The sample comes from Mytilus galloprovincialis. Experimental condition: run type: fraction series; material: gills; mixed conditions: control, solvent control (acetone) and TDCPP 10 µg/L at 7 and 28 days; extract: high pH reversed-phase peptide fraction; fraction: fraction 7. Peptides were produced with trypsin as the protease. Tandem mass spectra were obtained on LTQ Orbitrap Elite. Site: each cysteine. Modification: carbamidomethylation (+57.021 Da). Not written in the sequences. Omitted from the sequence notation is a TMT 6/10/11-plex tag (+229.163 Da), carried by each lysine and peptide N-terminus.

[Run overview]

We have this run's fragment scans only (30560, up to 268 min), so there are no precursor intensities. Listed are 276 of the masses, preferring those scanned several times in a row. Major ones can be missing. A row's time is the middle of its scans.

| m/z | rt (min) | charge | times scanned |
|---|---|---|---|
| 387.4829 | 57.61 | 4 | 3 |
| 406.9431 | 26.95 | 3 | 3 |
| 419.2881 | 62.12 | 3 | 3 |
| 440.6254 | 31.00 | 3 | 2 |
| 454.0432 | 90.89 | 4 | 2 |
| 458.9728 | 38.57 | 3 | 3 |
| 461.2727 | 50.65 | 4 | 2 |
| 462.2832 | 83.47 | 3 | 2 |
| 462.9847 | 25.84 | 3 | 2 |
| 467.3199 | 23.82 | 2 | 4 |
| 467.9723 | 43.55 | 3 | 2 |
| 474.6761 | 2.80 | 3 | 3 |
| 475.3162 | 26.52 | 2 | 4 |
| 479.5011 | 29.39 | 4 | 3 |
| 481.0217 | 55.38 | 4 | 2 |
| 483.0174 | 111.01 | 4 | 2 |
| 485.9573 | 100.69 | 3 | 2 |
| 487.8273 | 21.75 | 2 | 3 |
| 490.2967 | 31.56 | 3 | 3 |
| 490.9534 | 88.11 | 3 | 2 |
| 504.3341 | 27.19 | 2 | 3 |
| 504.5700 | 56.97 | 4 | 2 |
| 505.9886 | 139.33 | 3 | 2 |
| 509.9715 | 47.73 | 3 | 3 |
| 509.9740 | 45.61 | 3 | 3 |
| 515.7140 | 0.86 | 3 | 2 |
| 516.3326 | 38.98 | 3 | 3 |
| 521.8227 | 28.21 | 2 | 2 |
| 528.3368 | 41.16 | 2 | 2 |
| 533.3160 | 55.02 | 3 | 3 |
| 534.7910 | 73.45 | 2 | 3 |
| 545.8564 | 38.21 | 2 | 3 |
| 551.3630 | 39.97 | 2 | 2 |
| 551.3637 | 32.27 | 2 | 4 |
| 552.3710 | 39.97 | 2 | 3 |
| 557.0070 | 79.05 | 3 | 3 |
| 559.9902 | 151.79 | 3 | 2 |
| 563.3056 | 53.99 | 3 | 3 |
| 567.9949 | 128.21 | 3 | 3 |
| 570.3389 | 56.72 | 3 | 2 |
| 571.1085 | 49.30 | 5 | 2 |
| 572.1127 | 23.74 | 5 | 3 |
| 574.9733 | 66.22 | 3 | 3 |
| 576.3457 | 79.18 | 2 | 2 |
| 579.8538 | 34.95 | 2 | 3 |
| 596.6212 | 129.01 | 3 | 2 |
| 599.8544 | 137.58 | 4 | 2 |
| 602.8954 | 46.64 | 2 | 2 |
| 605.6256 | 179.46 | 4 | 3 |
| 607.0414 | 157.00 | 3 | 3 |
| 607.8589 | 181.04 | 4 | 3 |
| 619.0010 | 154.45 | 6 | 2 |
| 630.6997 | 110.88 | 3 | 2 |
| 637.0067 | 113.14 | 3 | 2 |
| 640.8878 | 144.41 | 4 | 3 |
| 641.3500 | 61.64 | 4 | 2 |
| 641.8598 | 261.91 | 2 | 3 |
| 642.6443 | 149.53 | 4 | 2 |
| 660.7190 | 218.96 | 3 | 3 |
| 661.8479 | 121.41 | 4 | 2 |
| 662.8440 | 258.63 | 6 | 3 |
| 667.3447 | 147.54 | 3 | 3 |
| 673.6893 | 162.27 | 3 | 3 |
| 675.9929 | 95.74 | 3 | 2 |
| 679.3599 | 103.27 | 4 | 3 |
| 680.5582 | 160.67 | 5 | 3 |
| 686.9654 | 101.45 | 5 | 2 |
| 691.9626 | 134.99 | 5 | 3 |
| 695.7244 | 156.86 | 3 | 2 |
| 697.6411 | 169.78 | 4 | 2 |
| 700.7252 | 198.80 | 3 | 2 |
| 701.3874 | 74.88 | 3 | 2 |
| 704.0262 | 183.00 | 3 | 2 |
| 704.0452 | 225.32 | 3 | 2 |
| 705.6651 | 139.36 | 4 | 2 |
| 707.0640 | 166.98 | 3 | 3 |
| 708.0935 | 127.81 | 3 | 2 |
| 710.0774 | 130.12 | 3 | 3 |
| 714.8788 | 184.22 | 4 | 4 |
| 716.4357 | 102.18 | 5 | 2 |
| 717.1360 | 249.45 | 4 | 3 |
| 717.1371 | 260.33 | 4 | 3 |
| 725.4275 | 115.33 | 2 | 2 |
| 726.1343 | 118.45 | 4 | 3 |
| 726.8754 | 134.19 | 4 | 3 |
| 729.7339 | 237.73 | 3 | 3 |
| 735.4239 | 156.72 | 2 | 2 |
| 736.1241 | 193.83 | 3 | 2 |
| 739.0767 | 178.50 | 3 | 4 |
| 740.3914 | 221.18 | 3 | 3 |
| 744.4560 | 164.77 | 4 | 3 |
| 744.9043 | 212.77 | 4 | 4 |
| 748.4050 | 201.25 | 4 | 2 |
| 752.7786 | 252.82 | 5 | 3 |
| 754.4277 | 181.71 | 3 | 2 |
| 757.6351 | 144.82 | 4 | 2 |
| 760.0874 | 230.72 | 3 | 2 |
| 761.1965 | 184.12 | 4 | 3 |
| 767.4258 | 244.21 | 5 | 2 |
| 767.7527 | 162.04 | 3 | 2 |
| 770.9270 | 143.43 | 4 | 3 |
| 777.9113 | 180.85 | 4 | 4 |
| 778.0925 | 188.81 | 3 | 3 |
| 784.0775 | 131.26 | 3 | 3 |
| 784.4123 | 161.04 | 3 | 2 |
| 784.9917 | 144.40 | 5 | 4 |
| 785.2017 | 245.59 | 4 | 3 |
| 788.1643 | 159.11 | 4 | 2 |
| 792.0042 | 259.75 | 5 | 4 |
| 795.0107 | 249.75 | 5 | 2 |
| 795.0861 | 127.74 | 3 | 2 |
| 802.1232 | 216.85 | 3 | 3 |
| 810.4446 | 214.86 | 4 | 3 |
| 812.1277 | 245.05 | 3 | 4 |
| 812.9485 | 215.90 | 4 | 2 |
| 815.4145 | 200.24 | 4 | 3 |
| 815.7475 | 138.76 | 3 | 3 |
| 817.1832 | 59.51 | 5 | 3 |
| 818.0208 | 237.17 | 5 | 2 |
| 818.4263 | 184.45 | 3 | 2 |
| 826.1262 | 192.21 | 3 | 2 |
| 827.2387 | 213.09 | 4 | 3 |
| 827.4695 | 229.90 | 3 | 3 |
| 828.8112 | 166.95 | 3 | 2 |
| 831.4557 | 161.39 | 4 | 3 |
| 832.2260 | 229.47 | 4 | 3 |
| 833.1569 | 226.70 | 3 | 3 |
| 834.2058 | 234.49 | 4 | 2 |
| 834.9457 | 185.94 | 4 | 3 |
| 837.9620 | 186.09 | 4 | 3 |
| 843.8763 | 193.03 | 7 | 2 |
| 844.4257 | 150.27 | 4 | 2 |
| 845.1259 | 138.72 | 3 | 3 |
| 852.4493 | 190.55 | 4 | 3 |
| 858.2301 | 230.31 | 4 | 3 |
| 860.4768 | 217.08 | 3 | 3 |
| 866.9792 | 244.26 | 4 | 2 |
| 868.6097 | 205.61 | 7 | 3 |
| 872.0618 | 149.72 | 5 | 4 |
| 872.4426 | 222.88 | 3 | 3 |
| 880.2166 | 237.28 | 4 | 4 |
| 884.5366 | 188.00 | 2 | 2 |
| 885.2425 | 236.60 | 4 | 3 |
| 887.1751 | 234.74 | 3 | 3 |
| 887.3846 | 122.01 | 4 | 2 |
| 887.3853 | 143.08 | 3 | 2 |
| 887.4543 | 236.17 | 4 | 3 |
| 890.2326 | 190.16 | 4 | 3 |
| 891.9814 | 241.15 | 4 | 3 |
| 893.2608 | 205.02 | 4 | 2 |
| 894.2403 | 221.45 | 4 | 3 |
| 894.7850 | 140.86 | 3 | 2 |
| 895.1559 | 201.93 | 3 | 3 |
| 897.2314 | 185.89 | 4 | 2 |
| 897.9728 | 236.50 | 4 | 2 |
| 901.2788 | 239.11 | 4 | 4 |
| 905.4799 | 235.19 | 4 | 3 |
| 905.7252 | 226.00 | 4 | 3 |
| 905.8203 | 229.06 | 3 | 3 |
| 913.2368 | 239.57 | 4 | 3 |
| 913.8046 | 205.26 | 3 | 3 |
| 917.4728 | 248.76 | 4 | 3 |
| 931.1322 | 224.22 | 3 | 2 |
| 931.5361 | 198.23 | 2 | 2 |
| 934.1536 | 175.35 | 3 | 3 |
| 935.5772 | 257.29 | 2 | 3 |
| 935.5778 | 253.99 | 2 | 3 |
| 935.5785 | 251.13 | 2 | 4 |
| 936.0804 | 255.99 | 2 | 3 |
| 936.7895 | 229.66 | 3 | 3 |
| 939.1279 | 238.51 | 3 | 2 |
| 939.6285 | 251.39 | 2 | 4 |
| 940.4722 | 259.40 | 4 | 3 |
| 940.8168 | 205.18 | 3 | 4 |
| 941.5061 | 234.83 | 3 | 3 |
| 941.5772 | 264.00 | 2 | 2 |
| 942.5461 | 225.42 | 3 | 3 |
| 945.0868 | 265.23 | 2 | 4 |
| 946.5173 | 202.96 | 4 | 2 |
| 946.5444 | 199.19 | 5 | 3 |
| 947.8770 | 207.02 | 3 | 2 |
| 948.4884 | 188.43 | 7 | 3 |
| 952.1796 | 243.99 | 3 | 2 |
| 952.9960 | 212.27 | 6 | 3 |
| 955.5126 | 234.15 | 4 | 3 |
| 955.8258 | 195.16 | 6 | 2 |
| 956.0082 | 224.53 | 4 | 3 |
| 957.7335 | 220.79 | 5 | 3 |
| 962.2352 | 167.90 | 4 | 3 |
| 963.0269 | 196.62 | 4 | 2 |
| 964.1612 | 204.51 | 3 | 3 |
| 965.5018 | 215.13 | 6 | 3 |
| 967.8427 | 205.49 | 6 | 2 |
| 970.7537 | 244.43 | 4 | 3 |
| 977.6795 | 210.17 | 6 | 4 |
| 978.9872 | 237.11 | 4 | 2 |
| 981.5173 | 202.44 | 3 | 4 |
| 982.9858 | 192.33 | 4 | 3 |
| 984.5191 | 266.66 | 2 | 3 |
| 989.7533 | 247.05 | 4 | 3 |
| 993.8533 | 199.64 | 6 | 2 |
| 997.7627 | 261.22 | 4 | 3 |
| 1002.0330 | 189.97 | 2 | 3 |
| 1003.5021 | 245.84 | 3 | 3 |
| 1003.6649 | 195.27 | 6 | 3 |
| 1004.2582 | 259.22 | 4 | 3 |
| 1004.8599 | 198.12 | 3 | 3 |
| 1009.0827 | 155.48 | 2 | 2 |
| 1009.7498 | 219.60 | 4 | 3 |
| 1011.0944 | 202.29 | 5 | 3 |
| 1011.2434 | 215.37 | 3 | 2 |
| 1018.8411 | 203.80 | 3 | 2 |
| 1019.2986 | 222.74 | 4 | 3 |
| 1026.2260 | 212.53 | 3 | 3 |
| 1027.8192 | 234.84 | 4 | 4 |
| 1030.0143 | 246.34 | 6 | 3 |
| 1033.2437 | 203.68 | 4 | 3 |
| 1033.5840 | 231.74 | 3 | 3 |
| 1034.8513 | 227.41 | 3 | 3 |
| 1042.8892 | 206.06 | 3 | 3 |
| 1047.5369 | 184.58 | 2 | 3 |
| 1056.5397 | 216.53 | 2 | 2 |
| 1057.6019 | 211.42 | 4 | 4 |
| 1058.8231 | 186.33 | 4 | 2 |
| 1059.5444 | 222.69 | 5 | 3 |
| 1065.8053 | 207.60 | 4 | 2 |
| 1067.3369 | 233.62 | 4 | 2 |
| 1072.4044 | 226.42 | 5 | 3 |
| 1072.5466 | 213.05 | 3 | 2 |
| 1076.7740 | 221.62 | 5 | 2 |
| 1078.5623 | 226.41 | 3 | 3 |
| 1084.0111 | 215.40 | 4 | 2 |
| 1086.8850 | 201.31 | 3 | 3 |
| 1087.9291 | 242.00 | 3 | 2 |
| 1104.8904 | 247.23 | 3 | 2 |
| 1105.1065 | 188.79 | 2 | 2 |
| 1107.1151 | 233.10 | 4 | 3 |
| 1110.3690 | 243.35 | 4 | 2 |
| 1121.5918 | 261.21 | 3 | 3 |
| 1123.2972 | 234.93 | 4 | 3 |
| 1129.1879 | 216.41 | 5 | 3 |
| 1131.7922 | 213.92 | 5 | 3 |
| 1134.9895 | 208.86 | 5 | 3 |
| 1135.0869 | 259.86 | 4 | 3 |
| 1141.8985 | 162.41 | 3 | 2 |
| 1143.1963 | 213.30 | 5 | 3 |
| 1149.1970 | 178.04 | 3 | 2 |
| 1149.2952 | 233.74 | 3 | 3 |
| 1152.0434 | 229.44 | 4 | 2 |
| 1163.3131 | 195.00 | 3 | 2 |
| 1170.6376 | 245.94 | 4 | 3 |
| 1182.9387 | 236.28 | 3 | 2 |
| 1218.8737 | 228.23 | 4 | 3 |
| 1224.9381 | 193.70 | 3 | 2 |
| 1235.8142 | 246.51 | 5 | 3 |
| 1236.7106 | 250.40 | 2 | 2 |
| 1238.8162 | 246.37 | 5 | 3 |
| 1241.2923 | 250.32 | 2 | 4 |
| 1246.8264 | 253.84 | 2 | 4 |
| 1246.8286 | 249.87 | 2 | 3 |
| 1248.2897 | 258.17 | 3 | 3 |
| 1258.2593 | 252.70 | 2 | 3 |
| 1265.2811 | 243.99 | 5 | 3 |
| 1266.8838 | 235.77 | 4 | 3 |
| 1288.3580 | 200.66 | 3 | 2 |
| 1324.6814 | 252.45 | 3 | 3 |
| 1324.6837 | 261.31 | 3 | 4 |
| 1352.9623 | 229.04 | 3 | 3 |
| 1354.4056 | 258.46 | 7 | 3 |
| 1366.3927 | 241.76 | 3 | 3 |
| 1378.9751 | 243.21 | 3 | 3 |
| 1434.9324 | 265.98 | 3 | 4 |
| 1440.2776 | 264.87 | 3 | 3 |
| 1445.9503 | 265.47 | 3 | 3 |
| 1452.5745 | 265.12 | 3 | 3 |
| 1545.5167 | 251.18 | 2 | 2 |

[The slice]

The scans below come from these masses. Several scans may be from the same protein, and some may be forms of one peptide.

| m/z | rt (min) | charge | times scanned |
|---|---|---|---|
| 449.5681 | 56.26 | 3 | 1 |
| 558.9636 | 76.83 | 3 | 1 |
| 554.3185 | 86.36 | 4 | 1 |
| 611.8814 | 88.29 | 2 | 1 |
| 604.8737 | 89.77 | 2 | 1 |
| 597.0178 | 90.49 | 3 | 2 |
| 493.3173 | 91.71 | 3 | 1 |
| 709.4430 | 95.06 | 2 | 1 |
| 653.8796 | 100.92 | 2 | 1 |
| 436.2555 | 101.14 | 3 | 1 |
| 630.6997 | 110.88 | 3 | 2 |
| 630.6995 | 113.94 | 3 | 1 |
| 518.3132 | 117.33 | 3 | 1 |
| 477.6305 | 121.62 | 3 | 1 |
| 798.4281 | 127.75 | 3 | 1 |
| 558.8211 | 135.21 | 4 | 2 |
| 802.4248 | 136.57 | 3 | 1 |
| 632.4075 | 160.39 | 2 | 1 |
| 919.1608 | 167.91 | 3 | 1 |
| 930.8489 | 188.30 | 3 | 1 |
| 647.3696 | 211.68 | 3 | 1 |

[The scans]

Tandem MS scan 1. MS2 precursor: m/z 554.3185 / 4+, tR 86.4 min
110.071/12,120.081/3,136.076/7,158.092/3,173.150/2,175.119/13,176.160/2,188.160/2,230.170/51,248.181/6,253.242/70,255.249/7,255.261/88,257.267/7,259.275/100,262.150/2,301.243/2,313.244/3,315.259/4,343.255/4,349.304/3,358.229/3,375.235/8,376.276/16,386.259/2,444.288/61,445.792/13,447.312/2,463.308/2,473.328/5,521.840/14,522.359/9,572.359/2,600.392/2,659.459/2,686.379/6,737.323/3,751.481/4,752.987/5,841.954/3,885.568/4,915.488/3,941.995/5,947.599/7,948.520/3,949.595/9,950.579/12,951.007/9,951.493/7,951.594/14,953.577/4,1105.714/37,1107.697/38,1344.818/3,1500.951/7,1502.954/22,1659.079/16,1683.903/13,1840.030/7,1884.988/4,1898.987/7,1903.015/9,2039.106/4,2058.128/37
First choice: GKLFSKESCDISR
P(correct): 0.90
Protein: NADP-dependent oxidoreductase domain-containing protein (MGAL_10B014845, A0A8B6GIM7)
Matched peaks: 175.119 = y1 | 262.150 = y2 | 375.235 = y3 | 737.323 = y6 | 1840.030 = b10 | 158.092 = y1-NH3 | 444.288 = b4-NH3 2+ | 120.081 = imm. F | 230.170 = intact tag

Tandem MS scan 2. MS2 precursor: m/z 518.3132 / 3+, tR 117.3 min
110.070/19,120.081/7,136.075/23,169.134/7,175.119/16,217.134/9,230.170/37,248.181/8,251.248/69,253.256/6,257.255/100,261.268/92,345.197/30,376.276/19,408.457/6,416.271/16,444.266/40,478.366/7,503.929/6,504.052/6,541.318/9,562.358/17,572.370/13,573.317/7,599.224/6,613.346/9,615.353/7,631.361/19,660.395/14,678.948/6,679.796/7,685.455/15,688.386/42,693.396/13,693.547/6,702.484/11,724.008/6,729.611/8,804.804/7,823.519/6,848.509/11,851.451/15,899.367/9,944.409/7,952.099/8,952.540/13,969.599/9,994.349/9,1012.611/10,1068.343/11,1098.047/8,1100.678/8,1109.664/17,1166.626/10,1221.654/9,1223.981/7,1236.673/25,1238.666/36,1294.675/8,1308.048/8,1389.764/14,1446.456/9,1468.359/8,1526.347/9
First choice: DVPFYLGKR
P(correct): 0.99
Protein: Large ribosomal subunit protein eL33 (MGAL_10B075712, A0A8B6D618)
Matched peaks: 175.119 = y1 | 702.484 = y4 | 1012.611 = y6 | 1109.664 = y7 | 345.197 = b1 | 444.266 = b2 | 541.318 = b3 | 688.386 = b4 | 851.451 = b5 | 572.370 = y3-NH3 | 685.455 = y4-NH3 | 416.271 = a2 | 660.395 = a4 | 120.081 = imm. F | 136.075 = imm. Y | 230.170 = intact tag

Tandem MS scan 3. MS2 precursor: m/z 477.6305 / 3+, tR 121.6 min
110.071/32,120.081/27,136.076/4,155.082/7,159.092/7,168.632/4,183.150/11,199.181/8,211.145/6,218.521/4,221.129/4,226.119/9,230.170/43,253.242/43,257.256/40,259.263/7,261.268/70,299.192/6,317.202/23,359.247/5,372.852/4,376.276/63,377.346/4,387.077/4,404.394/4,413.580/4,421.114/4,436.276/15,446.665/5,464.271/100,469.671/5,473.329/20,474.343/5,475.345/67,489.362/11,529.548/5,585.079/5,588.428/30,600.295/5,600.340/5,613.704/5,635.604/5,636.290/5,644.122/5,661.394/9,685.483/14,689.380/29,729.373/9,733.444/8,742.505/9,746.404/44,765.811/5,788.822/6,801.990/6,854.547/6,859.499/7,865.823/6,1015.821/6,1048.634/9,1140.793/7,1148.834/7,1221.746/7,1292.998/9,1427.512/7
First choice: SFPQGPLVK
P(correct): 0.99
Protein: UTP--glucose-1-phosphate uridylyltransferase (MGAL_10B071031, A0A8B6ET33)
Matched peaks: 376.276 = y1 | 475.345 = y2 | 588.428 = y3 | 685.483 = y4 | 742.505 = y5 | 317.202 = b1 | 464.271 = b2 | 689.380 = b4 | 746.404 = b5 | 359.247 = y1-NH3 | 729.373 = b5-NH3 | 436.276 = a2 | 155.082 = int GP | 183.150 = int PL-CO | 211.145 = int PL | 226.119 = int PQ | 120.081 = imm. F | 230.170 = intact tag

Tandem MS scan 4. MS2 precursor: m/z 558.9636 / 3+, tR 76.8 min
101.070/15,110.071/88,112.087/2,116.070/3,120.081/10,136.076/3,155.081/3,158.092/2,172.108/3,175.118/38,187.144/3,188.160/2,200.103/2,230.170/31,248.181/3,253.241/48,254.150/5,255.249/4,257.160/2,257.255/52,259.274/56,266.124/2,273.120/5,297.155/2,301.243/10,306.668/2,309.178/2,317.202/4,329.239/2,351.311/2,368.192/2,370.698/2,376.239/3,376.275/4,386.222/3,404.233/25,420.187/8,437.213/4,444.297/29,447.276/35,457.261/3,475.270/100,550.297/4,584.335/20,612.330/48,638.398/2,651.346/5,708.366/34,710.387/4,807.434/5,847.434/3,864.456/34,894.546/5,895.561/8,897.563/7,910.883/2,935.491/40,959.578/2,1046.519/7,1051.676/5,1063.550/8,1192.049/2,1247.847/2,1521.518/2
First choice: SSAHQAGVGTIFDR
P(correct): 0.99
Protein: Retinoid X receptor alpha (MGAL_10B092503, A0A8B6BRQ6)
Matched peaks: 175.118 = y1 | 437.213 = y3 | 550.297 = y4 | 651.346 = y5 | 708.366 = y6 | 807.434 = y7 | 864.456 = y8 | 935.491 = y9 | 1063.550 = y10 | 317.202 = b1 | 404.233 = b2 | 475.270 = b3 | 612.330 = b4 | 306.668 = b4 2+ | 370.698 = b5 2+ | 158.092 = y1-NH3 | 273.120 = y2-NH3 | 420.187 = y3-NH3 | 847.434 = y8-NH3 | 1046.519 = y10-NH3 | 386.222 = b2-H2O | 457.261 = b3-H2O | 376.239 = a2 | 447.276 = a3 | 584.335 = a4 | 172.108 = int QA-CO | 200.103 = int QA | 266.124 = int HQ | 101.070 = imm. Q | 110.071 = imm. H | 112.087 = imm. R-NH3 | 120.081 = imm. F | 230.170 = intact tag

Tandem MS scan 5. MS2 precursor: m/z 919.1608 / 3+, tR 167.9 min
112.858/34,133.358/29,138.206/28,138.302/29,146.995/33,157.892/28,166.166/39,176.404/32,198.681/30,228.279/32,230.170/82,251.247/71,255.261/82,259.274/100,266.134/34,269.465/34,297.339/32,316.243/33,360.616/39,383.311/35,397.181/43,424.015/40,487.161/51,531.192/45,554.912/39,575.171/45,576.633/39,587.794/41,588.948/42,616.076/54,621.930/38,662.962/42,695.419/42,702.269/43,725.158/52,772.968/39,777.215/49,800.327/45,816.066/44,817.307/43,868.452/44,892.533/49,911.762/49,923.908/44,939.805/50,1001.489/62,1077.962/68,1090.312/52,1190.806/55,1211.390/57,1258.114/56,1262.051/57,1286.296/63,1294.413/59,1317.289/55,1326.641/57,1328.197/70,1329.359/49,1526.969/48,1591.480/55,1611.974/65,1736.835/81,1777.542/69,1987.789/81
First choice: no reliable match

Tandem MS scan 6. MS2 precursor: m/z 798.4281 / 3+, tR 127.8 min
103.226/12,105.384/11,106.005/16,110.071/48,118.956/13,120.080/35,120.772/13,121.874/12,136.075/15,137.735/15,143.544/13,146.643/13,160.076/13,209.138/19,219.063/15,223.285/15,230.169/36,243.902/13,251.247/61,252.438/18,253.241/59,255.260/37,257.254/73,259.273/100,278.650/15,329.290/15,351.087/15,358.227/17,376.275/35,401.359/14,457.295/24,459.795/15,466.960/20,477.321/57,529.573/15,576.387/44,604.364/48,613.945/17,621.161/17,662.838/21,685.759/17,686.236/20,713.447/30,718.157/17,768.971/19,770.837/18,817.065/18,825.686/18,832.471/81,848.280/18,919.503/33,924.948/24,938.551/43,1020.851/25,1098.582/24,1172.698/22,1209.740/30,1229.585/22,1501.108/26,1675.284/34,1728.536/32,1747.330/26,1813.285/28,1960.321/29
First choice: QVFIDSFTQCPQHVTK
P(correct): 0.99
Protein: Plexin A (MGAL_10B043622, A0A8B6HHP8)
Matched peaks: 376.275 = y1 | 477.321 = y2 | 576.387 = y3 | 713.447 = y4 | 938.551 = y6 | 1098.582 = y7 | 358.227 = b1 | 457.295 = b2 | 604.364 = b3 | 832.471 = b5 | 919.503 = b6 | 110.071 = imm. H | 120.080 = imm. F | 230.169 = intact tag

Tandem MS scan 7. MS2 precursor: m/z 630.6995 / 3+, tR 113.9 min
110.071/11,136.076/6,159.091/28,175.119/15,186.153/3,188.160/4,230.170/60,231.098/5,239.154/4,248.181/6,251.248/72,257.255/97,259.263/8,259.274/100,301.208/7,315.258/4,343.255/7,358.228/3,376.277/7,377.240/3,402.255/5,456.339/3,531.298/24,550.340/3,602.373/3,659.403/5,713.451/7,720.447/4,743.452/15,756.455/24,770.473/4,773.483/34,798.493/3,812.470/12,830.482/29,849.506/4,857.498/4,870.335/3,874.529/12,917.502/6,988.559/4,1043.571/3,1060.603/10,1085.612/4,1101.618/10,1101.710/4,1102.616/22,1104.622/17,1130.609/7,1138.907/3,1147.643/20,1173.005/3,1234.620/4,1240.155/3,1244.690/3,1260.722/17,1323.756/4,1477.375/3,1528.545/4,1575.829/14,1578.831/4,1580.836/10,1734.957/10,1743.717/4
First choice: ATEVLSWTPGSKR
P(correct): 0.99
Protein: VWFA domain-containing protein (MGAL_10B022924, A0A8B6HIP6)
Matched peaks: 175.119 = y1 | 773.483 = y5 | 874.529 = y6 | 1060.603 = y7 | 1147.643 = y8 | 1260.722 = y9 | 301.208 = b1 | 402.255 = b2 | 531.298 = b3 | 743.452 = b5 | 830.482 = b6 | 659.403 = y4-NH3 | 756.455 = y5-NH3 | 857.498 = y6-NH3 | 1130.609 = y8-NH3 | 812.470 = b6-H2O | 159.091 = imm. W | 230.170 = intact tag

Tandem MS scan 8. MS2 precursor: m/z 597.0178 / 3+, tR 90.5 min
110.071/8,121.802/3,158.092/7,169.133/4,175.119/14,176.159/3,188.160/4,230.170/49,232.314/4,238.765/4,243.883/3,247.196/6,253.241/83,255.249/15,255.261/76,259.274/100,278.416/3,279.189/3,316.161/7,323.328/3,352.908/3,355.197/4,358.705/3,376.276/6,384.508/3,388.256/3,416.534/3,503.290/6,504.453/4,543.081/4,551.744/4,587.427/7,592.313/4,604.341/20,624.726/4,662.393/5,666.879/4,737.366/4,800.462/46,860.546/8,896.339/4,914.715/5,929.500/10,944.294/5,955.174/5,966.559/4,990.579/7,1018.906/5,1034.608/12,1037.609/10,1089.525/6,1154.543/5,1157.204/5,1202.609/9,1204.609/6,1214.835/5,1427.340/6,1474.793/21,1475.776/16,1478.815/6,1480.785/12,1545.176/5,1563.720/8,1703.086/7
First choice: KLCEPVTGITGR
P(correct): 0.99
Protein: Centrosomal protein CEP112 (MGAL_10B069950, A0A8B6F1V5)
Matched peaks: 175.119 = y1 | 503.290 = y5 | 604.341 = y6 | 800.462 = y8 | 929.500 = y9 | 1089.525 = y10 | 1202.609 = y11 | 587.427 = b1 | 860.546 = b3 | 158.092 = y1-NH3 | 316.161 = y3-NH3 | 230.170 = intact tag

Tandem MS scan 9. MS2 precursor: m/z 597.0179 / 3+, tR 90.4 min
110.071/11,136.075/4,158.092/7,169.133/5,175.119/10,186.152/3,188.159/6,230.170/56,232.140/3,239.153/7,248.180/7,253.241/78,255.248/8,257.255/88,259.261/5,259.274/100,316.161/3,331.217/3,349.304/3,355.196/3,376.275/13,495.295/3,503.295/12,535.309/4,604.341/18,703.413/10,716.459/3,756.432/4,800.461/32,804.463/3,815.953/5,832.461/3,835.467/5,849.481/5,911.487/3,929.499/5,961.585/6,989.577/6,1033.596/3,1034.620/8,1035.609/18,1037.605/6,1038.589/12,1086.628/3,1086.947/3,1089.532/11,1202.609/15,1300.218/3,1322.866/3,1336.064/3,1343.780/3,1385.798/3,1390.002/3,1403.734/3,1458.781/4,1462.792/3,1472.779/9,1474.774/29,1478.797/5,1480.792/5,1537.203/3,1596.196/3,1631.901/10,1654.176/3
The same precursor as scan 8 and at about the same time. Recurring here: that scan's y1, y5, y6, y8, y9, y10 and y11.
First choice: KLCEPVTGITGR
P(correct): 0.99
Protein: Centrosomal protein CEP112 (MGAL_10B069950, A0A8B6F1V5)
Matched peaks: 175.119 = y1 | 232.140 = y2 | 503.295 = y5 | 604.341 = y6 | 703.413 = y7 | 800.461 = y8 | 929.499 = y9 | 1089.532 = y10 | 1202.609 = y11 | 989.577 = b4 | 495.295 = b4 2+ | 1086.628 = b5 | 1343.780 = b8 | 158.092 = y1-NH3 | 316.161 = y3-NH3 | 911.487 = y9-H2O | 535.309 = b5-NH3 2+ | 961.585 = a4 | 355.196 = int PVTG | 230.170 = intact tag

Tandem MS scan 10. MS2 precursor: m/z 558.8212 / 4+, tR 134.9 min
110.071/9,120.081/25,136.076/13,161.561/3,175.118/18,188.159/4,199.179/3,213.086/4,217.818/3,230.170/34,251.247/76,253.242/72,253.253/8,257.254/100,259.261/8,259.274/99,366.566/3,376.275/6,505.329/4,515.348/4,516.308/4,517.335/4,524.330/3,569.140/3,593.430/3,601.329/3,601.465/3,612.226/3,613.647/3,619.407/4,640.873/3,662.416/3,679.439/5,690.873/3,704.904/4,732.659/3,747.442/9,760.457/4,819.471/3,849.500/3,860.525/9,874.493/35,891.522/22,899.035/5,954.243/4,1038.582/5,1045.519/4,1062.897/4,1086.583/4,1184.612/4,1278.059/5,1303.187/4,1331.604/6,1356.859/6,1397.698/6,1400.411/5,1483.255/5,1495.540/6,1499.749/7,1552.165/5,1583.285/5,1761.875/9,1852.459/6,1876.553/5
First choice: SKLEDYFPDFKR
P(correct): 0.90
Protein: Guanine nucleotide-binding protein G(s) subunit alpha (MGAL_10B058888, A0A8B6HD95)
Matched peaks: 175.118 = y1 | 679.439 = y3 | 891.522 = y5 | 1038.582 = y6 | 601.329 = y7 2+ | 516.308 = b5 2+ | 515.348 = y2-NH3 | 662.416 = y3-NH3 | 874.493 = y5-NH3 | 120.081 = imm. F | 136.076 = imm. Y | 230.170 = intact tag

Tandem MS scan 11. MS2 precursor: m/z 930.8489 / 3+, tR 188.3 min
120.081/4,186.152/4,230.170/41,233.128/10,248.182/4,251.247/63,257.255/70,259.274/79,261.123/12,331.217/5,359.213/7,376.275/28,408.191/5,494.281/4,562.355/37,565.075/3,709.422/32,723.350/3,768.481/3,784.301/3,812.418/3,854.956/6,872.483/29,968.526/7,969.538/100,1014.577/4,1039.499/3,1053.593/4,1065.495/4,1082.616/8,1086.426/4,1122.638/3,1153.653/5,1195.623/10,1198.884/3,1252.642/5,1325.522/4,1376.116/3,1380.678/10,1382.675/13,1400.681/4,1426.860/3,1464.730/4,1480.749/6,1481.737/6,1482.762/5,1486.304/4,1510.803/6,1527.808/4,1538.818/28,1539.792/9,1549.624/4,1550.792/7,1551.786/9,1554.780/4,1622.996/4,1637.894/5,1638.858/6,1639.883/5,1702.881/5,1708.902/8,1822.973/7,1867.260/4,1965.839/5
First choice: EYSNKDTLEVALPYFWK
P(correct): 0.99
Protein: Elongation factor 1-gamma (MGAL_10B038562, A0A8B6FH66)
Matched peaks: 376.275 = y1 | 562.355 = y2 | 709.422 = y3 | 872.483 = y4 | 969.538 = y5 | 1082.616 = y6 | 1153.653 = y7 | 359.213 = b1 | 723.350 = b4 | 1195.623 = b6 | 1538.818 = b9 | 1637.894 = b10 | 1708.902 = b11 | 854.956 = b11 2+ | 331.217 = a1 | 494.281 = a2 | 1510.803 = a9 | 408.191 = int PYF | 120.081 = imm. F | 230.170 = intact tag

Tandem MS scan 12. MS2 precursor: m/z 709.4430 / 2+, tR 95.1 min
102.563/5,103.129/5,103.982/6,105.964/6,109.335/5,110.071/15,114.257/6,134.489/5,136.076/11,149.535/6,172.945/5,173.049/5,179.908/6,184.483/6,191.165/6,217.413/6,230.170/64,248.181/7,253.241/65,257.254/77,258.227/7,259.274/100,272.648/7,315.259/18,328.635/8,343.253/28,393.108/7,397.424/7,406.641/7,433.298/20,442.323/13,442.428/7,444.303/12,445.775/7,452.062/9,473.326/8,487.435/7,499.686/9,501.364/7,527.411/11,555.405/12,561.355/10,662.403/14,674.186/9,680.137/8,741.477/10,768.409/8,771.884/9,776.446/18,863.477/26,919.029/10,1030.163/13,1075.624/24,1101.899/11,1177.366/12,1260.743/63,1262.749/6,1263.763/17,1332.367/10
First choice: IVLSNTQGK
P(correct): 0.99
Protein: Ig-like domain-containing protein (MGAL_10B025214, A0A8B6D0N0)
Matched peaks: 433.298 = y2 | 561.355 = y3 | 662.403 = y4 | 776.446 = y5 | 863.477 = y6 | 1075.624 = y8 | 343.253 = b1 | 442.323 = b2 | 555.405 = b3 | 315.259 = a1 | 527.411 = a3 | 230.170 = intact tag

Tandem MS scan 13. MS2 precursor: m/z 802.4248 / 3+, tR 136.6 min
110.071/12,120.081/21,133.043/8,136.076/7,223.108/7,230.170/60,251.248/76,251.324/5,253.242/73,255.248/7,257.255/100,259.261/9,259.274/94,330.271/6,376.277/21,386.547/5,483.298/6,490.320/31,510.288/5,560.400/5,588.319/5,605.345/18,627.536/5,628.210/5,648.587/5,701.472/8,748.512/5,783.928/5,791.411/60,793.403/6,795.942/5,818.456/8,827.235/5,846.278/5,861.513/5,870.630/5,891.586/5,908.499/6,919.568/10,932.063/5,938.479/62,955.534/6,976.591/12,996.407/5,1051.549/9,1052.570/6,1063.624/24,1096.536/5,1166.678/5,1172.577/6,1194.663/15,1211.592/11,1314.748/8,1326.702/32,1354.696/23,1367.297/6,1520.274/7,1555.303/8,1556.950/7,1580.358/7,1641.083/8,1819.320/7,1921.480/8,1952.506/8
First choice: KNAFGSMCIFGEDNK
P(correct): 0.99
Protein: Elongation factor 1-gamma (MGAL_10B038562, A0A8B6FH66)
Matched peaks: 376.277 = y1 | 490.320 = y2 | 605.345 = y3 | 791.411 = y5 | 938.479 = y6 | 1051.549 = y7 | 1211.592 = y8 | 701.472 = b2 | 919.568 = b4 | 976.591 = b5 | 1063.624 = b6 | 1194.663 = b7 | 1354.696 = b8 | 588.319 = y3-NH3 | 891.586 = a4 | 1166.678 = a7 | 1326.702 = a8 | 120.081 = imm. F | 133.043 = imm. C(cam) | 230.170 = intact tag

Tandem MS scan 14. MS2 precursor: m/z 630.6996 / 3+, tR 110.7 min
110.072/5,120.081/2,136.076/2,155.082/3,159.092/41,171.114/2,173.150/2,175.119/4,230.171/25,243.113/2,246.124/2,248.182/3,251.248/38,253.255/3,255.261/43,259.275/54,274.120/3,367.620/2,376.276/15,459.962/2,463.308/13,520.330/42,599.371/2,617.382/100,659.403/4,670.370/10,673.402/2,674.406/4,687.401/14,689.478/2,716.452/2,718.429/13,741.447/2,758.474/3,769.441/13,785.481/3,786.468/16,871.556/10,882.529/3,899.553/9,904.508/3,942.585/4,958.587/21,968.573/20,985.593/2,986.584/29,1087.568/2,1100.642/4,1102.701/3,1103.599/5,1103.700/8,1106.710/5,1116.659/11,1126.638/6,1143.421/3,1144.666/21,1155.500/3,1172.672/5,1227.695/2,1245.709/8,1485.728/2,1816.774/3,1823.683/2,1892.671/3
First choice: RATEVLSWTPGSK
P(correct): 0.99
Protein: VWFA domain-containing protein (MGAL_10B022924, A0A8B6HIP6)
Matched peaks: 376.276 = y1 | 463.308 = y2 | 520.330 = y3 | 617.382 = y4 | 718.429 = y5 | 904.508 = y6 | 687.401 = b4 | 786.468 = b5 | 899.553 = b6 | 986.584 = b7 | 1172.672 = b8 | 599.371 = y4-H2O | 670.370 = b4-NH3 | 769.441 = b5-NH3 | 882.529 = b6-NH3 | 968.573 = b7-H2O | 659.403 = a4 | 758.474 = a5 | 871.556 = a6 | 958.587 = a7 | 1144.666 = a8 | 155.082 = int PG | 246.124 = int SW-CO | 274.120 = int SW | 159.092 = imm. W | 230.171 = intact tag

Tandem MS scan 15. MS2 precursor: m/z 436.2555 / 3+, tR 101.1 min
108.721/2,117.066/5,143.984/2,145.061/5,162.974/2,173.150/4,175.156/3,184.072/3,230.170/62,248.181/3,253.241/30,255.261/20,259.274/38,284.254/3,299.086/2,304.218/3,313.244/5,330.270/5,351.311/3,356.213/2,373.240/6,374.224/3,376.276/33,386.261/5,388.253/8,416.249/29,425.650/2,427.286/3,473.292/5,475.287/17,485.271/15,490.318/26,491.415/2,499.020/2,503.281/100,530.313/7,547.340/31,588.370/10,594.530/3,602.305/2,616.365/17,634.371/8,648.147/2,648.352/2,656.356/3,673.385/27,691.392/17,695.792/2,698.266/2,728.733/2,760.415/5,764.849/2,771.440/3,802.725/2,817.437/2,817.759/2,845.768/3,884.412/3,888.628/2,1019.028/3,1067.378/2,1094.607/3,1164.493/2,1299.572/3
First choice: WSIGSGNK
P(correct): 0.99
Protein: Uncharacterized protein (MGAL_10B012054, A0A8B6F1R7)
Matched peaks: 376.276 = y1 | 490.318 = y2 | 547.340 = y3 | 634.371 = y4 | 691.392 = y5 | 416.249 = b1 | 503.281 = b2 | 616.365 = b3 | 673.385 = b4 | 760.415 = b5 | 817.437 = b6 | 473.292 = y2-NH3 | 530.313 = y3-NH3 | 485.271 = b2-H2O | 388.253 = a1 | 475.287 = a2 | 588.370 = a3 | 117.066 = int GS-CO | 145.061 = int GS | 230.170 = intact tag

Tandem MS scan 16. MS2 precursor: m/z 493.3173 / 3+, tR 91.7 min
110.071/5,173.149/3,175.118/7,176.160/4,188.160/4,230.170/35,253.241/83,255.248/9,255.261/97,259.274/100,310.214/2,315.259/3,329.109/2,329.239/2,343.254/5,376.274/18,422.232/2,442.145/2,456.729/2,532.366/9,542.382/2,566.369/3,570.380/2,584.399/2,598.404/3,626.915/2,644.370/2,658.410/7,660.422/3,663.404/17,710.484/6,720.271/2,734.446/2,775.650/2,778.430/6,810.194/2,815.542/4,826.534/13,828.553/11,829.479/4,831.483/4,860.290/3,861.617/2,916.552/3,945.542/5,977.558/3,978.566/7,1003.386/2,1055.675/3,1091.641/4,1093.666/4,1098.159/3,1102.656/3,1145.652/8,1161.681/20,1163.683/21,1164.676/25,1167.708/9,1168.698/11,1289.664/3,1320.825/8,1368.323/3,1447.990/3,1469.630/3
First choice: LKDMGVK
P(correct): 0.80
Protein: VWFA domain-containing protein (MGAL_10B022924, A0A8B6HIP6), if the peptide is right
Matched peaks: 376.274 = y1 | 532.366 = y3 | 663.404 = y4 | 778.430 = y5 | 343.254 = b1 | 815.542 = b3 | 1102.656 = b6 | 315.259 = a1 | 230.170 = intact tag

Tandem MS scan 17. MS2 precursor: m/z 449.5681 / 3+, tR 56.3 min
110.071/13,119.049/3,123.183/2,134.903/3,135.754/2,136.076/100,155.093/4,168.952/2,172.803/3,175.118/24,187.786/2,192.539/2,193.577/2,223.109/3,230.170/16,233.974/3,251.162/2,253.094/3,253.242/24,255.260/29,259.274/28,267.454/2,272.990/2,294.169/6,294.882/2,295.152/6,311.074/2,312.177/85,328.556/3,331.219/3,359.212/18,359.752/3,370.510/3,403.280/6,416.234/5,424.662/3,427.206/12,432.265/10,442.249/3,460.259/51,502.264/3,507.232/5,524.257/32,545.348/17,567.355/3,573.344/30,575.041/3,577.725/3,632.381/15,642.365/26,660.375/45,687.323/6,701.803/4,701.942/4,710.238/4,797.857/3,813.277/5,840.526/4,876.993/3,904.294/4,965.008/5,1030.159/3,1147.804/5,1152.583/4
First choice: ETLSYPDHR
P(correct): 0.99
Protein: Deltamethrin resistance protein prag01 domain-containing protein (MGAL_10B012472, A0A8B6CSF1)
Matched peaks: 175.118 = y1 | 312.177 = y2 | 427.206 = y3 | 524.257 = y4 | 687.323 = y5 | 359.212 = b1 | 460.259 = b2 | 573.344 = b3 | 660.375 = b4 | 294.169 = y2-H2O | 295.152 = y2-NH3 | 507.232 = y4-NH3 | 442.249 = b2-H2O | 642.365 = b4-H2O | 331.219 = a1 | 432.265 = a2 | 545.348 = a3 | 632.381 = a4 | 253.094 = int DH | 110.071 = imm. H | 136.076 = imm. Y | 230.170 = intact tag

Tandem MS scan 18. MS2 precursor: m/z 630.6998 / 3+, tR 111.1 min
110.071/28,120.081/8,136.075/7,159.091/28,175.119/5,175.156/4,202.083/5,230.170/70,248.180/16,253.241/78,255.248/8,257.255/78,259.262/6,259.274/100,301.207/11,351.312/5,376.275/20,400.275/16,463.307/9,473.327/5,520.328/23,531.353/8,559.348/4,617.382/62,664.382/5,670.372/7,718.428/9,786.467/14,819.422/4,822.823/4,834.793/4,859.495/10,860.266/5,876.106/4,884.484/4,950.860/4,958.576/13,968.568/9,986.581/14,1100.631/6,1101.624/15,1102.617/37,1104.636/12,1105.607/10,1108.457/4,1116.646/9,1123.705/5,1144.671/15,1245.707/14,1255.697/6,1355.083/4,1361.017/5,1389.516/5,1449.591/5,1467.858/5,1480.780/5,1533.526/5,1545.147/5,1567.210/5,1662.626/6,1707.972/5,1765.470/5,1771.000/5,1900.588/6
Same precursor as scan 14 and at about the same time. The peaks in common include that scan's b5, b7, y1, y2, y3, y4 and y5.
First choice: RATEVLSWTPGSK
P(correct): 0.99
Protein: VWFA domain-containing protein (MGAL_10B022924, A0A8B6HIP6)
Matched peaks: 376.275 = y1 | 463.307 = y2 | 520.328 = y3 | 617.382 = y4 | 718.428 = y5 | 786.467 = b5 | 986.581 = b7 | 670.372 = b4-NH3 | 968.568 = b7-H2O | 1255.697 = b9-H2O | 159.091 = imm. W | 230.170 = intact tag

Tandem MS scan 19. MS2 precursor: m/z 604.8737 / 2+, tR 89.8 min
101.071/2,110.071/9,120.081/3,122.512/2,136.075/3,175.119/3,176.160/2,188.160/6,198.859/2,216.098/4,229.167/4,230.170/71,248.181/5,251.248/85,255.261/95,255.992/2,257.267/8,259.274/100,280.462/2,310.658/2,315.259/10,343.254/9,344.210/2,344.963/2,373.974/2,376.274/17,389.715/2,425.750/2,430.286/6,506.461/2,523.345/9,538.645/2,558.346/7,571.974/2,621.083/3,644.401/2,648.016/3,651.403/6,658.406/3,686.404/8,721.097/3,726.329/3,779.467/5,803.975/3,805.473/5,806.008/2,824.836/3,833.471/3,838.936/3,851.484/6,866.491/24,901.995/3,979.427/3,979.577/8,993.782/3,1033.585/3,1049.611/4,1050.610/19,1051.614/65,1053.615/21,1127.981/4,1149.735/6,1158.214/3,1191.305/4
First choice: no confident match

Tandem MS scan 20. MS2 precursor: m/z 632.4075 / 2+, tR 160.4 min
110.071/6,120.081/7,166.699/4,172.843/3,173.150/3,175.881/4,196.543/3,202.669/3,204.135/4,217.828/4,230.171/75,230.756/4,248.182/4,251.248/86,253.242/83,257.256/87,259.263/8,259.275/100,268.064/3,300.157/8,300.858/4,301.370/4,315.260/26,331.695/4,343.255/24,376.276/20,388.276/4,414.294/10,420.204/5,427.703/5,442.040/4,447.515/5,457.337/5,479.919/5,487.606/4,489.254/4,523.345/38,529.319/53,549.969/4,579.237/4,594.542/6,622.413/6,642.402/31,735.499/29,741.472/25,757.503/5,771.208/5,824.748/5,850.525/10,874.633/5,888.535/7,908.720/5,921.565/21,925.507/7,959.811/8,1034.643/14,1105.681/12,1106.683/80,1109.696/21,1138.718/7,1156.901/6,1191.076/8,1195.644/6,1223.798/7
First choice: IADIVFK
P(correct): 0.99
Protein: Uncharacterized protein (MGAL_10B061313, A0A8B6G6N5)
Matched peaks: 376.276 = y1 | 523.345 = y2 | 622.413 = y3 | 735.499 = y4 | 850.525 = y5 | 921.565 = y6 | 343.255 = b1 | 414.294 = b2 | 529.319 = b3 | 642.402 = b4 | 741.472 = b5 | 888.535 = b6 | 315.260 = a1 | 300.157 = int ADI | 120.081 = imm. F | 230.171 = intact tag

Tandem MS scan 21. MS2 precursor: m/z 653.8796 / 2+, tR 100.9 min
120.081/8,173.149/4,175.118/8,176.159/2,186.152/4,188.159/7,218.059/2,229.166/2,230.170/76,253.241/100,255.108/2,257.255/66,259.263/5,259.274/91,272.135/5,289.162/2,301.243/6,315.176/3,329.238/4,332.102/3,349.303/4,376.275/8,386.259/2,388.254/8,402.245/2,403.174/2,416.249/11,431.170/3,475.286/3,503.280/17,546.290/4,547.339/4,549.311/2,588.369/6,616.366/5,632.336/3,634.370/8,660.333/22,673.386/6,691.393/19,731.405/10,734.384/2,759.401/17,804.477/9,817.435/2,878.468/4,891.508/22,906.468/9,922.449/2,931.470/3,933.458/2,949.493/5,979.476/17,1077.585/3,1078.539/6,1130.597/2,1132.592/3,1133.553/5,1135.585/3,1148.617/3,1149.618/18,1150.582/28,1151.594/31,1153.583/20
The same neutral mass as scan 15, in a different charge state and at about the same time. Shared peaks include scan 15's b2, b3, b4, b6, y1, y3, y4 and y5.
First choice: WSIGSGNK
P(correct): 0.99
Protein: Uncharacterized protein (MGAL_10B012054, A0A8B6F1R7)
Matched peaks: 376.275 = y1 | 547.339 = y3 | 634.370 = y4 | 691.393 = y5 | 804.477 = y6 | 891.508 = y7 | 416.249 = b1 | 503.280 = b2 | 616.366 = b3 | 673.386 = b4 | 817.435 = b6 | 388.254 = a1 | 475.286 = a2 | 588.369 = a3 | 230.170 = intact tag

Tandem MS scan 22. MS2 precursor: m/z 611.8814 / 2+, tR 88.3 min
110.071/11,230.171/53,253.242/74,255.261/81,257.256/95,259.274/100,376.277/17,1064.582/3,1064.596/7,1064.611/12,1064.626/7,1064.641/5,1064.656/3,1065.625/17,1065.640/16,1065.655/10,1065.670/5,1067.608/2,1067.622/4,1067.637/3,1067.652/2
First choice: not identified

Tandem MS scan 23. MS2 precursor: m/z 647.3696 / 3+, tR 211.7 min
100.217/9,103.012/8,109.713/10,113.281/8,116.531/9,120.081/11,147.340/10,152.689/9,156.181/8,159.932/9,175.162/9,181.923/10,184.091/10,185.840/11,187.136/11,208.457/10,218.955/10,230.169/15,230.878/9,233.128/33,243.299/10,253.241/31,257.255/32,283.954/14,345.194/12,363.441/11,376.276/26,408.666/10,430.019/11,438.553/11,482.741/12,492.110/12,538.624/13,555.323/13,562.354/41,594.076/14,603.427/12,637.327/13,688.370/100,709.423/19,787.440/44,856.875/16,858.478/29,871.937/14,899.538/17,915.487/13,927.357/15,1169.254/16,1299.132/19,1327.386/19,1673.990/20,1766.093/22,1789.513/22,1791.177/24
Against scan 11, the neutral mass is about 850.44 Da lighter. Recurring here: that scan's y1, y2 and y3. Moved by the same mass: scan 11's b6 to 345.194 (b1 here), b9 to 688.370 (b4 here), b10 to 787.440 (b5 here), b11 to 858.478 (b6 here).
First choice: DTLEVALPYFWK
P(correct): 0.99
Protein: Elongation factor 1-gamma (MGAL_10B038562, A0A8B6FH66)
Matched peaks: 376.276 = y1 | 562.354 = y2 | 709.423 = y3 | 345.194 = b1 | 688.370 = b4 | 787.440 = b5 | 858.478 = b6 | 120.081 = imm. F | 230.169 = intact tag

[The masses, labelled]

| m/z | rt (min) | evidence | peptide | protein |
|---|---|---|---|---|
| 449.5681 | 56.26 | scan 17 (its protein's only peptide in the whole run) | ETLSYPDHR | Deltamethrin resistance protein prag01 domain-containing protein (A0A8B6CSF1) (rests on one peptide) |
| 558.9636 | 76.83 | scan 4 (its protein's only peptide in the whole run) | SSAHQAGVGTIFDR | Retinoid X receptor alpha (A0A8B6BRQ6) (rests on one peptide) |
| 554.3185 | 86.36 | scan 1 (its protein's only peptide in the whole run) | GKLFSKESCDISR | NADP-dependent oxidoreductase domain-containing protein (A0A8B6GIM7) (rests on one peptide) |
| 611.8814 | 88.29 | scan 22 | no label | - |
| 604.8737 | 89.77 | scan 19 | no label | - |
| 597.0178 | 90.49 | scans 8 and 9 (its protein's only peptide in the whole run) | KLCEPVTGITGR | Centrosomal protein CEP112 (A0A8B6F1V5) (rests on one peptide) |
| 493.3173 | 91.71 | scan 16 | LKDMGVK (uncertain) | VWFA domain-containing protein (A0A8B6HIP6), if the peptide is right |
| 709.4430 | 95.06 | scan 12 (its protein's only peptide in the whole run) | IVLSNTQGK | Ig-like domain-containing protein (A0A8B6D0N0) (rests on one peptide) |
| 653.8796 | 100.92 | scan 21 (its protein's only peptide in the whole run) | WSIGSGNK | Uncharacterized protein (A0A8B6F1R7) (rests on one peptide) |
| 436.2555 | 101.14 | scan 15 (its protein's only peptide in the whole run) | WSIGSGNK | Uncharacterized protein (A0A8B6F1R7) (rests on one peptide) |
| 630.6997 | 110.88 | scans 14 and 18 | RATEVLSWTPGSK | VWFA domain-containing protein (A0A8B6HIP6) |
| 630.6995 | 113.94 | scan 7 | ATEVLSWTPGSKR | VWFA domain-containing protein (A0A8B6HIP6) |
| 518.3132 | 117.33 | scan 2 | DVPFYLGKR | Large ribosomal subunit protein eL33 (A0A8B6D618) |
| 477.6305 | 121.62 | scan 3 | SFPQGPLVK | UTP--glucose-1-phosphate uridylyltransferase (A0A8B6ET33) |
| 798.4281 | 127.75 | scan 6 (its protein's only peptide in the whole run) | QVFIDSFTQCPQHVTK | Plexin A (A0A8B6HHP8) (rests on one peptide) |
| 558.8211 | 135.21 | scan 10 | SKLEDYFPDFKR | Guanine nucleotide-binding protein G(s) subunit alpha (A0A8B6HD95) |
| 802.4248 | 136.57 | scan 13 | KNAFGSMCIFGEDNK | Elongation factor 1-gamma (A0A8B6FH66) |
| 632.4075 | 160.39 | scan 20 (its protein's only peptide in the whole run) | IADIVFK | Uncharacterized protein (A0A8B6G6N5) (rests on one peptide) |
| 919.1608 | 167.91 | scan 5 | no label | - |
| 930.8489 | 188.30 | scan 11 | EYSNKDTLEVALPYFWK | Elongation factor 1-gamma (A0A8B6FH66) |
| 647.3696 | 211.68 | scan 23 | DTLEVALPYFWK | Elongation factor 1-gamma (A0A8B6FH66) |

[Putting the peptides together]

- Scans 7, 14 and 18: 2 peptides of VWFA domain-containing protein (MGAL_10B022924, A0A8B6HIP6). These scans cover residues 278-291 of its 691 residues. Scan 16 may belong here too.
- Scans 11, 13 and 23: 3 peptides of Elongation factor 1-gamma (MGAL_10B038562, A0A8B6FH66). These scans cover residues 283-299 and 341-355 of its 422 residues.